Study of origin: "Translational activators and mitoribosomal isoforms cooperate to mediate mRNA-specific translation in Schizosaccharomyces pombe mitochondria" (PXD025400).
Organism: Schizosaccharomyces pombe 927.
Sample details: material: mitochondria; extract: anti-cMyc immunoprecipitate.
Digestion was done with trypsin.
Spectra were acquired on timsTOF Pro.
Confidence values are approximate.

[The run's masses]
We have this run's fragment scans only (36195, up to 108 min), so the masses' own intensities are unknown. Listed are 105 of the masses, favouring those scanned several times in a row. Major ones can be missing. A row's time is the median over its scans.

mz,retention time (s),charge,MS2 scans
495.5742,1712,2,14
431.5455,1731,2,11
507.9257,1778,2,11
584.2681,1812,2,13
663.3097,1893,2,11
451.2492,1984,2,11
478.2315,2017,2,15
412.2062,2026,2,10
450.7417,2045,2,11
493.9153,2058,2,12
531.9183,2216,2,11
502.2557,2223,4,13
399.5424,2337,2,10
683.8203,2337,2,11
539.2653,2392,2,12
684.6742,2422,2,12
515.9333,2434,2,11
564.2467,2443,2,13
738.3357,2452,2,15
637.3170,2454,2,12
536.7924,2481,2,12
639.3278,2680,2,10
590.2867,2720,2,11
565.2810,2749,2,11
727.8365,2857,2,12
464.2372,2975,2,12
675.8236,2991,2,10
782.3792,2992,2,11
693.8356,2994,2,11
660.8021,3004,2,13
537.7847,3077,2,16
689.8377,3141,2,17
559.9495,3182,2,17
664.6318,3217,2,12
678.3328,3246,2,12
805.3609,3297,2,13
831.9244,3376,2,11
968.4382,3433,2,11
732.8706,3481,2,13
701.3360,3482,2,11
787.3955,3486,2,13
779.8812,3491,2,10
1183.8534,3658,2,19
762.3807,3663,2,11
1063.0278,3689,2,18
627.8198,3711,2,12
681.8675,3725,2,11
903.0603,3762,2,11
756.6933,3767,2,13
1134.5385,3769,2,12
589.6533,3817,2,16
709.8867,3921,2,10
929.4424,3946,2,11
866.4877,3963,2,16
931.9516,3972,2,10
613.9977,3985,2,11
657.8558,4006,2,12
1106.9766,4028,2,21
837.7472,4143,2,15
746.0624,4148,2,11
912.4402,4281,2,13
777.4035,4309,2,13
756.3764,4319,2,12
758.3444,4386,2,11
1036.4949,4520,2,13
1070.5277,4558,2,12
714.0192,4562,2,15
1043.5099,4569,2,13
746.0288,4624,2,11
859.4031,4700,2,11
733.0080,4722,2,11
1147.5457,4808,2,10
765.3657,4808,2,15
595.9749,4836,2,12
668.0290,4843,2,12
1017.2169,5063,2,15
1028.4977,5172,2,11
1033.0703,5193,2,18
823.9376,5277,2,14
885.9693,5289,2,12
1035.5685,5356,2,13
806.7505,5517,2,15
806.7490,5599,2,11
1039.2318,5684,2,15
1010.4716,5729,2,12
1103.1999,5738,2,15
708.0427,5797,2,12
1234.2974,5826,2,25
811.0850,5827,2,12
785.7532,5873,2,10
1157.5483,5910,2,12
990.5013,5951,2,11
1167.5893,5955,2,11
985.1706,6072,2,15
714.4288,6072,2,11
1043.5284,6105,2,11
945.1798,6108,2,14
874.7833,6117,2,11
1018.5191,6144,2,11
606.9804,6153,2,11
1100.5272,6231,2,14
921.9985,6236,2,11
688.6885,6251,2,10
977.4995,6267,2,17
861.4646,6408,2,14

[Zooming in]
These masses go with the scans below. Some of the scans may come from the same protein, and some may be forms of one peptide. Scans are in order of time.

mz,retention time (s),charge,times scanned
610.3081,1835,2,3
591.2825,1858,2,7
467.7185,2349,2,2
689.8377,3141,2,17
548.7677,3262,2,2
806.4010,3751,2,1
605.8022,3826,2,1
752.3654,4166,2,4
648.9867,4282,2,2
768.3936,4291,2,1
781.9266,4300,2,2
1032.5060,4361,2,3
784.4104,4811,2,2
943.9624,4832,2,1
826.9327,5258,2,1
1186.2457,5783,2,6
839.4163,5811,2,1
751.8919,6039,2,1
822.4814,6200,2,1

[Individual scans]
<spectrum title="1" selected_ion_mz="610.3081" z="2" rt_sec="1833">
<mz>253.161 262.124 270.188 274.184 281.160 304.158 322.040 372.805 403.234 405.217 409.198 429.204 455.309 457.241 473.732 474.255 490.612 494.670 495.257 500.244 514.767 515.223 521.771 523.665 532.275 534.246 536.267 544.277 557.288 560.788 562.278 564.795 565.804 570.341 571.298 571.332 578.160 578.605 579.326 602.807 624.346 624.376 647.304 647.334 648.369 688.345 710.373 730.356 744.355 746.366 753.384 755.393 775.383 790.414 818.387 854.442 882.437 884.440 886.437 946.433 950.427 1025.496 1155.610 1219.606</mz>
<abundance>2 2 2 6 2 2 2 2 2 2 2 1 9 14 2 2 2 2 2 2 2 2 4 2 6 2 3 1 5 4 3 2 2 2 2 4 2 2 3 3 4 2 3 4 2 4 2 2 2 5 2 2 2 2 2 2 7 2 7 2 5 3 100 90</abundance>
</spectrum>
Annotated peaks: 270.19 [b2], 274.18 [y2], 403.23 [y3], 409.20 [b7(2+)], 474.26 [b4], 532.28 [y4], 624.35 [b6-CH4SO], 647.30 [y5], 688.35 [b6], 746.37 [y6], 882.44 [b8-CH4SO], 946.43 [b8], 950.43 [y8], 1219.61 [precursor]
Peptide call: IRGM[+15.9949]VDEEVR - 0.90

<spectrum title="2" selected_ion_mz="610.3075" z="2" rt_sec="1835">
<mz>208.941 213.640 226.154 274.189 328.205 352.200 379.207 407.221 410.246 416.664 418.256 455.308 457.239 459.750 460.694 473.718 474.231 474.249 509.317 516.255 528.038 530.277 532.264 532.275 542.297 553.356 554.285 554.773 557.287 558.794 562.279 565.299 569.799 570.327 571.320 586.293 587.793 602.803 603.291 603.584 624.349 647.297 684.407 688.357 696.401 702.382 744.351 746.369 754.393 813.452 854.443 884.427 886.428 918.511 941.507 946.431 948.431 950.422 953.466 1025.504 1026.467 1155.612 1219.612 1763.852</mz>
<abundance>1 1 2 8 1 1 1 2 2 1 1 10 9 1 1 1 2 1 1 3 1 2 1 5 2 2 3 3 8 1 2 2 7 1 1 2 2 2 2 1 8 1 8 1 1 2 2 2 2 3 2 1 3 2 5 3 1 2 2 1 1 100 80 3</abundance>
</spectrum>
Same precursor as scan 1 and at about the same time. Recurring here: that scan's b4, b6, b8, y2, y4, y5, y6 and y8.
Annotated peaks: 274.19 [y2], 473.72 [b8(2+)], 474.25 [b4], 509.32 [b5-CH4SO], 532.28 [y4], 624.35 [b6-CH4SO], 647.30 [y5], 688.36 [b6], 746.37 [y6], 886.43 [y8-CH4SO], 946.43 [b8], 950.42 [y8], 1219.61 [precursor]
Peptide call: IRGM[+15.9949]VDEEVR - 0.90

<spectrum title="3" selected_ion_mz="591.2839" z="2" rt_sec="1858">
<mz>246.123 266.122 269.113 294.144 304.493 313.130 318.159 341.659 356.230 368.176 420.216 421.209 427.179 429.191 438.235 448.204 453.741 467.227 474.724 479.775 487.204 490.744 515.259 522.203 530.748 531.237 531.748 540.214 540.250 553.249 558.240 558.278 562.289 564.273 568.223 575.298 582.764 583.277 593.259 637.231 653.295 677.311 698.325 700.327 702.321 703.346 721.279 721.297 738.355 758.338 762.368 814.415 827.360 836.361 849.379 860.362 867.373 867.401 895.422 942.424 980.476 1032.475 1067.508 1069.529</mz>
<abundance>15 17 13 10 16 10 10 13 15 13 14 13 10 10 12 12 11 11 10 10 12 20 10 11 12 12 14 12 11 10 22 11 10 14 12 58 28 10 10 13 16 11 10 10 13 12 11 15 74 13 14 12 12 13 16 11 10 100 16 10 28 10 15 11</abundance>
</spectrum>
Annotated peaks: 421.21 [y3-NH3], 427.18 [b4-NH3], 438.24 [y3], 490.74 [y7(2+)], 558.28 [y4-NH3], 575.30 [y4], 582.76 [precursor-NH3(2+)], 738.36 [y5], 849.38 [y6-H2O], 867.40 [y6], 980.48 [y7], 1067.51 [y8]
Peptide call: NSLEYHQYK - 0.99

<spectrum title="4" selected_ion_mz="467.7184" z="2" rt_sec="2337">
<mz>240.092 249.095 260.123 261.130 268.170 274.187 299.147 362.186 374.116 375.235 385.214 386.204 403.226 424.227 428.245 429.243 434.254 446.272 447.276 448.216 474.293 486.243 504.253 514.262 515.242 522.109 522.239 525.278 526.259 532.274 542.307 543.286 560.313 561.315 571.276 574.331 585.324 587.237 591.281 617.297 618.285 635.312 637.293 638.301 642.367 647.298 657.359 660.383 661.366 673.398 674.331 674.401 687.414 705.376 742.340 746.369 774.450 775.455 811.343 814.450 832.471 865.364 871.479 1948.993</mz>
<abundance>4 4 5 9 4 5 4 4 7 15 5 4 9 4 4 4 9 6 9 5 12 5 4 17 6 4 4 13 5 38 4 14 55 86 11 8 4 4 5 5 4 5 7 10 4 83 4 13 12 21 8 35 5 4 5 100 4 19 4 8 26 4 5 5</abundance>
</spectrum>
Against scan 2, the neutral mass is about 285.18 Da lighter. Shared peaks include scan 2's y2, y4, y5 and y6.
Annotated peaks: 274.19 [y2], 374.12 [internal DEE], 385.21 [y3-H2O], 386.20 [y3-NH3], 403.23 [y3], 514.26 [y4-H2O], 515.24 [y4-NH3], 532.27 [y4], 647.30 [y5], 746.37 [y6]
Peptide call: GMVDEEVR - 0.99
Further peaks fit a co-eluting peptide: TGTINASLR, charge 2, m/z 466.76; its peaks: 260.12 [b3], 375.24 [y3], 446.27 [y4], 560.31 [y5], 673.40 [y6], 774.45 [y7]

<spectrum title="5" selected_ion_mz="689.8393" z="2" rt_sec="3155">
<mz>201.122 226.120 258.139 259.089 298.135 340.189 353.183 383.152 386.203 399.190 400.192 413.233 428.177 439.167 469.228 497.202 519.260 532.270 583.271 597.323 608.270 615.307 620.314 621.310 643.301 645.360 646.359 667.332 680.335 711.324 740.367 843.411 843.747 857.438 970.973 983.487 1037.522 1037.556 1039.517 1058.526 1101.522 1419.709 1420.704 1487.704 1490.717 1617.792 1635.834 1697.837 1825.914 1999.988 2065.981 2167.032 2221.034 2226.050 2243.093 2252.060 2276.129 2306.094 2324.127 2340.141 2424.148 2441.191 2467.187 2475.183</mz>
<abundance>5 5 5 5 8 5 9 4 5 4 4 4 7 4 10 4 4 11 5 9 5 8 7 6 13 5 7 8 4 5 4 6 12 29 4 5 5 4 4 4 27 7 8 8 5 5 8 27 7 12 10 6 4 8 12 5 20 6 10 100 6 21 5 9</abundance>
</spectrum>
Annotated peaks: none
Peptide call: no peptide assigned

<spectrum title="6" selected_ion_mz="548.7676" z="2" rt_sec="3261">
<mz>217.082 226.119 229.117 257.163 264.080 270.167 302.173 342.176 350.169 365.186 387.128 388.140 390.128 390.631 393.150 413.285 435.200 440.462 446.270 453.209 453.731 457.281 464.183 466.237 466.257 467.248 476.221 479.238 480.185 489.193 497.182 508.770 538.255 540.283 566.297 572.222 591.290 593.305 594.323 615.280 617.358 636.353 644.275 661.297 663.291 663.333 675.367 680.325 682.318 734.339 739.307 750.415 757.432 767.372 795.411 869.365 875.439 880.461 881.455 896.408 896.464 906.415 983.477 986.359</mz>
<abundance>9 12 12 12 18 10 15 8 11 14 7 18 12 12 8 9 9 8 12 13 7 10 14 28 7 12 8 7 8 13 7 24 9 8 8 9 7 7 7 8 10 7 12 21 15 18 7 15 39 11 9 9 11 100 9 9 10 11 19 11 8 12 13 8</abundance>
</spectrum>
Annotated peaks: 217.08 [b2], 302.17 [a3], 435.20 [y3-H2O], 453.21 [y3], 566.30 [y4], 680.33 [y5], 767.37 [y6], 880.46 [y7]
Peptide call: TDLSNIYDR - 0.99

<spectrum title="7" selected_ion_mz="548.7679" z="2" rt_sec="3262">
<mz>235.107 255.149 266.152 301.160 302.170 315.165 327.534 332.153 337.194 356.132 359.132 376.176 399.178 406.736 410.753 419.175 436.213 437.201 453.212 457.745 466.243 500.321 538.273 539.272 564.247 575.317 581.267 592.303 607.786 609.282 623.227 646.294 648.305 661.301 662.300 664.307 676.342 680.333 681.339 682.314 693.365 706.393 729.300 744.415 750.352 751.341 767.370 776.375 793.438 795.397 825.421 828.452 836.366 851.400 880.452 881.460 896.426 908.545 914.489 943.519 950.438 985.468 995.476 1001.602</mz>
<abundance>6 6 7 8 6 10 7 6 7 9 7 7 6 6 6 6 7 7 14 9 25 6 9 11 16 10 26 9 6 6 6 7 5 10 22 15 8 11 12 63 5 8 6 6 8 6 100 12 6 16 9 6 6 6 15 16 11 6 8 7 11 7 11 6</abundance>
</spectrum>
Same precursor as scan 6 and at about the same time. The peaks in common include scan 6's y3, y5, y6 and y7.
Annotated peaks: 302.17 [a3], 315.17 [internal LSN], 332.15 [y5-NH3(2+)], 453.21 [y3], 680.33 [y5], 750.35 [y6-NH3], 767.37 [y6], 880.45 [y7], 881.46 [y7 iso1], 995.48 [y8]
Peptide call: TDLSNIYDR - 0.99

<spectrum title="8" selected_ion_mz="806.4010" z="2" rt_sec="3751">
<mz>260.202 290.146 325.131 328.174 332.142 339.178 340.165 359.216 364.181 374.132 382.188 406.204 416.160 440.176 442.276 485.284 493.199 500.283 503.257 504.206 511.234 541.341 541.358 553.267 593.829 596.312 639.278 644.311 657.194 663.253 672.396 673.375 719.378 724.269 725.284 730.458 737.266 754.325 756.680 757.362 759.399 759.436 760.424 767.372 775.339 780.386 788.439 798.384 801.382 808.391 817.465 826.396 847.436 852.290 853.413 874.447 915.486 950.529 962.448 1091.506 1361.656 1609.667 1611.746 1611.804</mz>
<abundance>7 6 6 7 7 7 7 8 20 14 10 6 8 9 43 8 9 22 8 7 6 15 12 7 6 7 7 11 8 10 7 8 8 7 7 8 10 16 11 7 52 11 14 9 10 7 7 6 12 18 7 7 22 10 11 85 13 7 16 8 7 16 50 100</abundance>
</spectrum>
Annotated peaks: 260.20 [y2], 364.18 [b3-H2O], 382.19 [b3], 511.23 [b4], 754.33 [b6], 759.40 [y7], 853.41 [b7], 915.49 [y9], 1091.51 [b10-H2O], 1361.66 [y12], 1611.80 [precursor]
Peptide call: HIMEWGVANANELK - 0.99

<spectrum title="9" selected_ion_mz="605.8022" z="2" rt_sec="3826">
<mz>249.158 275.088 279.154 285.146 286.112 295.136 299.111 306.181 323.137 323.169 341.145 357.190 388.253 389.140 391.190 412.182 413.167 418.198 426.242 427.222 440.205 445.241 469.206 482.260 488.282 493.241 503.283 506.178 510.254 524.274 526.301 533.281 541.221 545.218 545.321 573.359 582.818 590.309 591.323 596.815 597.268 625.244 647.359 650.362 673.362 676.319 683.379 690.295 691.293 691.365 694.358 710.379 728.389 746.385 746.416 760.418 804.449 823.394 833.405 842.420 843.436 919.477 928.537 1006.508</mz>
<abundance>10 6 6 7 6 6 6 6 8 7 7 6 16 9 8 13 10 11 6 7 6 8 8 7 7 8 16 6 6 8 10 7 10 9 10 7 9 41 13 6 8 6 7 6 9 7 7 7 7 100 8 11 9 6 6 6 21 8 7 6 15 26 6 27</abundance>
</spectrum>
Annotated peaks: 388.25 [y4], 503.28 [y5], 691.37 [y7], 804.45 [y8], 919.48 [y9], 1006.51 [y10]
Peptide call: GFSDLTSDAGLK - 0.99

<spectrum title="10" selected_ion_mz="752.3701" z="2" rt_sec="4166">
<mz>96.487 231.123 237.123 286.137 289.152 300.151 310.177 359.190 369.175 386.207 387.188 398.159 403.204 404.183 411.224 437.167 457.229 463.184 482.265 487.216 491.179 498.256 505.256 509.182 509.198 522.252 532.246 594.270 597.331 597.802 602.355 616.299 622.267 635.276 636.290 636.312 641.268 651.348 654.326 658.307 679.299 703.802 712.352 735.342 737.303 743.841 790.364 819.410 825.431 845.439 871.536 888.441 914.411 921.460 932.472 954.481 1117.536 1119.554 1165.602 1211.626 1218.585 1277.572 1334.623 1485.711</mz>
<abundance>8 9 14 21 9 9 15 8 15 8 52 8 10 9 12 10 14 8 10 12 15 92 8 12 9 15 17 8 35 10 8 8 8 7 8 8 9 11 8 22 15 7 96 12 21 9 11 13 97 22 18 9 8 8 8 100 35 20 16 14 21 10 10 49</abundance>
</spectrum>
Annotated peaks: 286.14 [b3], 310.18 [y2], 359.19 [a4], 369.18 [b4-H2O], 387.19 [b4], 411.22 [y3], 498.26 [y4], 532.25 [b5-H2O], 597.33 [y5], 658.31 [y11-H2O(2+)], 679.30 [b6], 712.35 [y6], 743.84 [precursor-NH3(2+)], 825.43 [y7], 954.48 [y8], 1117.54 [y9], 1218.59 [y10]
Peptide call: GLDTYEIDVSTYK - 0.99
Further peaks fit a co-eluting peptide: LLDDNSVYTFSTK, charge 2, m/z 751.87; its peaks: 457.23 [b4], 482.27 [y4], 845.44 [y7], 932.47 [y8]

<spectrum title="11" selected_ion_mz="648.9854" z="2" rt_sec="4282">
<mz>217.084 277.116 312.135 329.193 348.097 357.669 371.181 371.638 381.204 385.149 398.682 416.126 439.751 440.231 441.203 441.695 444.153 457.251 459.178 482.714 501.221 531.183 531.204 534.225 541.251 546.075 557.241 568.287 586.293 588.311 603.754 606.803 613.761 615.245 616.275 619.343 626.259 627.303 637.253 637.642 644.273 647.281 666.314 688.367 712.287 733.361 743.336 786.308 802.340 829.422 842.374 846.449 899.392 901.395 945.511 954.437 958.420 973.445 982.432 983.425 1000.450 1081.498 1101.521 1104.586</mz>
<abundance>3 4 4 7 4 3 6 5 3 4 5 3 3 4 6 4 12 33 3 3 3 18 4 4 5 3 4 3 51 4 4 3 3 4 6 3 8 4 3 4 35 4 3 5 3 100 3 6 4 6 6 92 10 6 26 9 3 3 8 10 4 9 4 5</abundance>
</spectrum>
Annotated peaks: none
Peptide call: no reliable match

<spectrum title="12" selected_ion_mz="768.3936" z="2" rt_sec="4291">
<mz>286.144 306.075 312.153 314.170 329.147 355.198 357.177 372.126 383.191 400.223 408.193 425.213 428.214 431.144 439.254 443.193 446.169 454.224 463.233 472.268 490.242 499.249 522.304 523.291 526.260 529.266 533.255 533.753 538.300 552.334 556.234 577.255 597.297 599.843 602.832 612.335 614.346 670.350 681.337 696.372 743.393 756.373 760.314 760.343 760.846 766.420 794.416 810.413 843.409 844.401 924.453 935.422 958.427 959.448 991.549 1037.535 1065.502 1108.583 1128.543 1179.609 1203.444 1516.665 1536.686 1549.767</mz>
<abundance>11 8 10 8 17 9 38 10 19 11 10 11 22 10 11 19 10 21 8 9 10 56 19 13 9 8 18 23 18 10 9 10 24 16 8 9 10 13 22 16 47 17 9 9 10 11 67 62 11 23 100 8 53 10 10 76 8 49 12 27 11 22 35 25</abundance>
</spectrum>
Annotated peaks: 286.14 [b3], 329.15 [internal DAAA], 357.18 [b4], 428.21 [b5], 499.25 [b6], 522.30 [y4], 612.34 [b7], 696.37 [y6], 810.41 [y7], 924.45 [y8], 1037.54 [y9], 1108.58 [y10], 1179.61 [y11]
Peptide call: GLDAAAINNSSSFLR - 0.99
Further peaks fit a co-eluting peptide: SNFGGIDSSMLYSR, charge 2, m/z 767.36; its peaks: 425.21 [y3], 538.30 [y4], 756.37 [y6], 958.43 [y8]

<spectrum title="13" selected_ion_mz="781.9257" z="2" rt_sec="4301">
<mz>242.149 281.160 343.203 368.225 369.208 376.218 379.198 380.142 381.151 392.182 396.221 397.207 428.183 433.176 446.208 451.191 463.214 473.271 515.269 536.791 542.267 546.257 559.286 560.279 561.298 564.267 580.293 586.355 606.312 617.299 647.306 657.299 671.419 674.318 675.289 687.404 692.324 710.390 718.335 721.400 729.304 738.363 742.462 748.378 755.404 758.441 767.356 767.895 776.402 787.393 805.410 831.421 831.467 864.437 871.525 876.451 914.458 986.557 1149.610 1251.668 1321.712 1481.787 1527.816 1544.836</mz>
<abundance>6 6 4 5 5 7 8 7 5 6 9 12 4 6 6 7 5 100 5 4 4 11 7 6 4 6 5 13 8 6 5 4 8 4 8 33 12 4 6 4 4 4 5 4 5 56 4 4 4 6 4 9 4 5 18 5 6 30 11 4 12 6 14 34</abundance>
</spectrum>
Annotated peaks: 242.15 [b2], 376.22 [y4], 380.14 [internal TYD], 392.18 [internal YDL], 396.22 [b4-H2O], 397.21 [b4-NH3], 473.27 [y5], 559.29 [b5-H2O], 586.36 [y6], 674.32 [b6-H2O], 687.40 [y7], 692.32 [b6], 758.44 [y8], 787.39 [b7-H2O], 805.41 [b7], 871.53 [y9], 876.45 [b8], 986.56 [y10], 1149.61 [y11], 1321.71 [y13]
Peptide call: QIATYDLATLPGTAK - 0.99

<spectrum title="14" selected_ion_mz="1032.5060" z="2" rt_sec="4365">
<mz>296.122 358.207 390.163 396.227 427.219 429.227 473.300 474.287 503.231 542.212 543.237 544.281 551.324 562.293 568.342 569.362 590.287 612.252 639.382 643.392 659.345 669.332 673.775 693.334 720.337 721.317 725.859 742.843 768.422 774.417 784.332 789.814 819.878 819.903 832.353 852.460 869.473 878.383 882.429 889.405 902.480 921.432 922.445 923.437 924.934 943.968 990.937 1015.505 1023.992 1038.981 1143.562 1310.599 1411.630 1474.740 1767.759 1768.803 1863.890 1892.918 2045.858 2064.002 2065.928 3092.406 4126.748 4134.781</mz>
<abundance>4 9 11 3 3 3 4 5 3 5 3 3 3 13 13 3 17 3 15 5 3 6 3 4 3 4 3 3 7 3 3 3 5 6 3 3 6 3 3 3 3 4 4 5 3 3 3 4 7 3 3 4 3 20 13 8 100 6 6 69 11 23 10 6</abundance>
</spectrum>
Annotated peaks: 427.22 [b4], 590.29 [b5], 643.39 [y6], 669.33 [b6-H2O], 721.32 [internal PEYPAY], 921.43 [b8], 923.44 [y16-H2O(2+)], 1015.51 [y9], 1023.99 [precursor-NH3(2+)], 1143.56 [y10], 1474.74 [y13], 1863.89 [y16], 2064.00 [precursor]
Peptide call: SLPEYPAYQNEEGINALR - 0.90

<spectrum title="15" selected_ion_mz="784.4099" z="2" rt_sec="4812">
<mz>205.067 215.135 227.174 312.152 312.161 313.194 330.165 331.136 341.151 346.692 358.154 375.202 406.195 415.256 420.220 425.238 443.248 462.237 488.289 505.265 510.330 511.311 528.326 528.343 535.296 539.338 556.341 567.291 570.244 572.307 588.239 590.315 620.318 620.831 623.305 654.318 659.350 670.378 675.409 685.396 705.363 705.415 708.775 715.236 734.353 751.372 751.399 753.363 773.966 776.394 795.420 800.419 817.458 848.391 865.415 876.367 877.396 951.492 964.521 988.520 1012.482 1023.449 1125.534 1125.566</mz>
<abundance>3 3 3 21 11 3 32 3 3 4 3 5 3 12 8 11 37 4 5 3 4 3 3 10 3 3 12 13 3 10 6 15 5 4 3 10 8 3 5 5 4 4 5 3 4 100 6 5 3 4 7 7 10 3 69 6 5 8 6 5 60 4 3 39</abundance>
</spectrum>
Annotated peaks: 227.17 [internal IL], 312.15 [b3-H2O], 330.17 [b3], 375.20 [internal LFN], 415.26 [a4], 420.22 [y4], 425.24 [b4-H2O], 443.25 [b4], 488.29 [internal ILFN], 567.29 [y5], 654.32 [y6], 685.40 [b6-H2O], 734.35 [y7-NH3], 751.37 [y7], 800.42 [b7-NH3], 848.39 [y8-NH3], 865.42 [y8], 1012.48 [y9], 1125.57 [y10]
Peptide call: ISEILFNPSFSASR - 0.99

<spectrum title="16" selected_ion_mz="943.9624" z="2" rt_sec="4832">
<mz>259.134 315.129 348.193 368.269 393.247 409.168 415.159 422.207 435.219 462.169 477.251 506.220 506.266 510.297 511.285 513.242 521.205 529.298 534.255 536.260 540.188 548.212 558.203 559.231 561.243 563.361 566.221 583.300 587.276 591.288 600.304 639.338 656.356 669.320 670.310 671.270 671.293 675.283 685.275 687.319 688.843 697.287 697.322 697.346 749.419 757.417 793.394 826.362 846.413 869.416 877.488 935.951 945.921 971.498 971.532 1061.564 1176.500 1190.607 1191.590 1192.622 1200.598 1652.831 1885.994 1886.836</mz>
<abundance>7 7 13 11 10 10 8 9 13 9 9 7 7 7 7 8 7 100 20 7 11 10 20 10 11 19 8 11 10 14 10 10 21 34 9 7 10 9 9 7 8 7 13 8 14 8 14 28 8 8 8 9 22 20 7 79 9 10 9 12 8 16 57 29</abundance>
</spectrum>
Annotated peaks: 315.13 [internal QAD], 348.19 [b3], 393.25 [y3], 506.27 [a5], 534.26 [b5], 563.36 [y5], 697.32 [b6], 697.35 [y13-NH3(2+)], 749.42 [y7], 826.36 [b7], 877.49 [y8], 1061.56 [y10], 1190.61 [y11], 1652.83 [y15]
Peptide call: SFIEGYEPSQADAVVFK - 0.99

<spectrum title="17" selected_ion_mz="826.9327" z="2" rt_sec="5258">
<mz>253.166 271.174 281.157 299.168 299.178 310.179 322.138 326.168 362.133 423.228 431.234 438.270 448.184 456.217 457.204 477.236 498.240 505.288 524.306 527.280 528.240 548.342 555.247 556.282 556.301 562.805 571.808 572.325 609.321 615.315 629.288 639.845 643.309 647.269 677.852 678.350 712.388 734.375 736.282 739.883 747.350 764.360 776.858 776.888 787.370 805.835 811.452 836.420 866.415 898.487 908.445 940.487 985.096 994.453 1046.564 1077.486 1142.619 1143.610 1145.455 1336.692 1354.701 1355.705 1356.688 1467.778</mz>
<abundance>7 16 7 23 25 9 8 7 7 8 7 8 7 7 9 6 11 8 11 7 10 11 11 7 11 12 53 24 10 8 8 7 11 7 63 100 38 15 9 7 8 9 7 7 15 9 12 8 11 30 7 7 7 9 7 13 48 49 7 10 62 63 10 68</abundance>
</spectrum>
Annotated peaks: 271.17 [a3], 281.16 [b3-H2O], 299.17 [b3], 524.31 [y4], 562.81 [y10-H2O(2+)], 571.81 [y10(2+)], 643.31 [internal PDPFSV], 677.85 [y12(2+)], 678.35 [y12(2+) iso1], 712.39 [y6], 811.45 [y7], 898.49 [y8], 1142.62 [y10], 1336.69 [y12-H2O], 1354.70 [y12], 1355.71 [y12 iso1], 1467.78 [y13]
Peptide call: NAIPDPFSVSTYTLK - 0.99

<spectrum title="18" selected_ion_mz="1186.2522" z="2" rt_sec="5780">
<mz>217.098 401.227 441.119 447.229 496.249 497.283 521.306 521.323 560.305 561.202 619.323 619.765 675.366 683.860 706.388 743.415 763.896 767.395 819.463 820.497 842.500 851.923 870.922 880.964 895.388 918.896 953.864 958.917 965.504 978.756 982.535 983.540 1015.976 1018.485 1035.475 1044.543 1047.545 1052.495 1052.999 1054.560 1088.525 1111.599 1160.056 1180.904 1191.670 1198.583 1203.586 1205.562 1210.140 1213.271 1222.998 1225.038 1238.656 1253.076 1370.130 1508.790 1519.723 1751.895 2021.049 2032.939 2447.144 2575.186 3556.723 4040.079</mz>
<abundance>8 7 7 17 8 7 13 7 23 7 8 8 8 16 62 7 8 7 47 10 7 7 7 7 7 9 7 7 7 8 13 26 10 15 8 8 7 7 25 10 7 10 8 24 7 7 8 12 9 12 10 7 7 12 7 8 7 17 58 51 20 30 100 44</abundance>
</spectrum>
Annotated peaks: none
Peptide call: no peptide assigned

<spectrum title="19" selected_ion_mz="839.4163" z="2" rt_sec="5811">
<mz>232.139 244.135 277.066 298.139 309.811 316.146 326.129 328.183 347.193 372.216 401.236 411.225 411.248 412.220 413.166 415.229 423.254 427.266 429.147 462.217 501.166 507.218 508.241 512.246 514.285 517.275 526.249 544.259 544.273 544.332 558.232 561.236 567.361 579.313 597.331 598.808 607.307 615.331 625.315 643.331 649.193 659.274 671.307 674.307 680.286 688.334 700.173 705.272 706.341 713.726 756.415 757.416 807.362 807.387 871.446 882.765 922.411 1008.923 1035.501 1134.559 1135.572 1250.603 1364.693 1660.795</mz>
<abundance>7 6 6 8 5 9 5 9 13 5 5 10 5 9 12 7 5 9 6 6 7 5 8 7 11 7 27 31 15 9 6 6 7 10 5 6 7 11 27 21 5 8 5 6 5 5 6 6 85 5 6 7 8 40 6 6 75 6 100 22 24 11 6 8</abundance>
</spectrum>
Annotated peaks: 298.14 [b3-H2O], 316.15 [b3], 347.19 [y3], 411.23 [b4-H2O], 462.22 [y4], 526.25 [b5-H2O], 544.26 [b5], 615.33 [a6], 625.32 [b6-H2O], 643.33 [b6], 688.33 [y6-H2O], 706.34 [y6], 756.42 [b7], 807.39 [y7], 871.45 [b8], 922.41 [y8], 1035.50 [y9], 1134.56 [y10], 1135.57 [y10 iso1]
Peptide call: ESVLDVLDTPFDEAK - 0.99

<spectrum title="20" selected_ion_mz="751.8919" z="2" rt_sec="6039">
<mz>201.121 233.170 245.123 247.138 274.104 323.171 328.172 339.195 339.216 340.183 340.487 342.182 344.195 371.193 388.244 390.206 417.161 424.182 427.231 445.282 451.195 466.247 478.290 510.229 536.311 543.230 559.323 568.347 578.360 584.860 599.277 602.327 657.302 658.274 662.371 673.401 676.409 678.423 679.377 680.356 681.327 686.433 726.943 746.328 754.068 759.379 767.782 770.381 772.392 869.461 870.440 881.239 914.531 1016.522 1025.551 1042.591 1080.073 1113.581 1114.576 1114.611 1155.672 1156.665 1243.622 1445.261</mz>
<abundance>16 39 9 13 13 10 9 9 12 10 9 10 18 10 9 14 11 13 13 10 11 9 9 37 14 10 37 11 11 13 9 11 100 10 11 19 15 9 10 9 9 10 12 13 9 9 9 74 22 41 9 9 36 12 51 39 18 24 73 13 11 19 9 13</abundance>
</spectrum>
Annotated peaks: 344.20 [internal PFV], 390.21 [b3], 510.23 [y4], 657.30 [y5], 770.38 [y6], 869.46 [y7], 1016.52 [y8], 1113.58 [y9]
Peptide call: FIEPFVLFYGDR - 0.99

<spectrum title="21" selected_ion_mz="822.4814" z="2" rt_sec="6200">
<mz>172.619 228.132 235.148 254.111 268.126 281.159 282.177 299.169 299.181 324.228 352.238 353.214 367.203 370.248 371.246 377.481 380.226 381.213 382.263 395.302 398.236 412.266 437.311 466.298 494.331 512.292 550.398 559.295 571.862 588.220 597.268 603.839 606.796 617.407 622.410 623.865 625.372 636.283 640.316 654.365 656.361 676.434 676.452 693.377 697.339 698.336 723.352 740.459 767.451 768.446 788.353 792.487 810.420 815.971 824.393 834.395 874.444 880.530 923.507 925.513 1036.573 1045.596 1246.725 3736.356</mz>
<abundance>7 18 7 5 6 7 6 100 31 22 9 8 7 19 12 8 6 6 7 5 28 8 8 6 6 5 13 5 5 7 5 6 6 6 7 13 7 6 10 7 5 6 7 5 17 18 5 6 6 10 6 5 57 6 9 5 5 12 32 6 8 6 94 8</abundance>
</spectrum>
Annotated peaks: 228.13 [b2], 281.16 [b3-H2O], 299.17 [b3], 324.23 [internal PLL], 367.20 [y3], 370.25 [a4], 380.23 [b4-H2O], 381.21 [b4-NH3], 398.24 [b4], 437.31 [internal PLLL], 550.40 [internal PLLLL], 623.87 [y11(2+)], 640.32 [y5], 697.34 [y6], 810.42 [y7], 923.51 [y8], 1036.57 [y9], 1246.73 [y11]
Peptide call: INAVPLLLLGC[+57.0215]LYGK - 0.99

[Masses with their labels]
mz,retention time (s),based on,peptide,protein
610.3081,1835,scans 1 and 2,IRGM[+15.9949]VDEEVR,pda1
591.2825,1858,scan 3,NSLEYHQYK,pda1
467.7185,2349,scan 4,GMVDEEVR,pda1
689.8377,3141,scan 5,no label,-
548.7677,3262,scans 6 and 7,TDLSNIYDR,SPBC215.01
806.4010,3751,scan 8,HIMEWGVANANELK,pda1
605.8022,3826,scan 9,GFSDLTSDAGLK,tef5
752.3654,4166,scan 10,GLDTYEIDVSTYK,SPBC1604.03c
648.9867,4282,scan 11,no label,-
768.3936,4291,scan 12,GLDAAAINNSSSFLR,SPBC215.01
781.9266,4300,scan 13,QIATYDLATLPGTAK,tef5
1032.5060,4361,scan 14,SLPEYPAYQNEEGINALR,SPBC215.01
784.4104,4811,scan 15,ISEILFNPSFSASR,arp42
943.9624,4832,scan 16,SFIEGYEPSQADAVVFK,tef5
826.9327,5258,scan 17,NAIPDPFSVSTYTLK,SPBC1604.03c
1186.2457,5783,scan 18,no label,-
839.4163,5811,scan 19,ESVLDVLDTPFDEAK,arp42
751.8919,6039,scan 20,FIEPFVLFYGDR,SPBC1604.03c
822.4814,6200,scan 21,INAVPLLLLGC[+57.0215]LYGK,SPBC1604.03c

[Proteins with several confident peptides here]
- Scans 1, 2, 3, 4 and 8: 4 peptides of Pyruvate dehydrogenase E1 component subunit alpha, mitochondrial (pda1, Q10489). These scans cover residues 340-353, 359-368 and 401-409 of its 409 residues.
- Scans 6, 7, 12 and 14: 3 peptides of TBC domain-containing protein C215.01 (SPBC215.01, O43048). These scans cover residues 272-289, 521-529 and 568-582 of its 834 residues.
- Scans 9, 13 and 16: 3 peptides of Elongation factor 1-beta (tef5, O74173). These scans cover residues 2-13, 23-39 and 59-73 of its 214 residues.
- Scans 10, 17, 20 and 21: 4 peptides of Uncharacterized protein C1604.03c (SPBC1604.03c, O94369). These scans cover residues 39-53, 77-89, 97-108 and 210-224 of its 330 residues.
- Scans 15 and 19: 2 peptides of SWI/SNF and RSC complexes subunit arp42 (arp42, Q09849). These scans cover residues 252-266 and 292-305 of its 424 residues.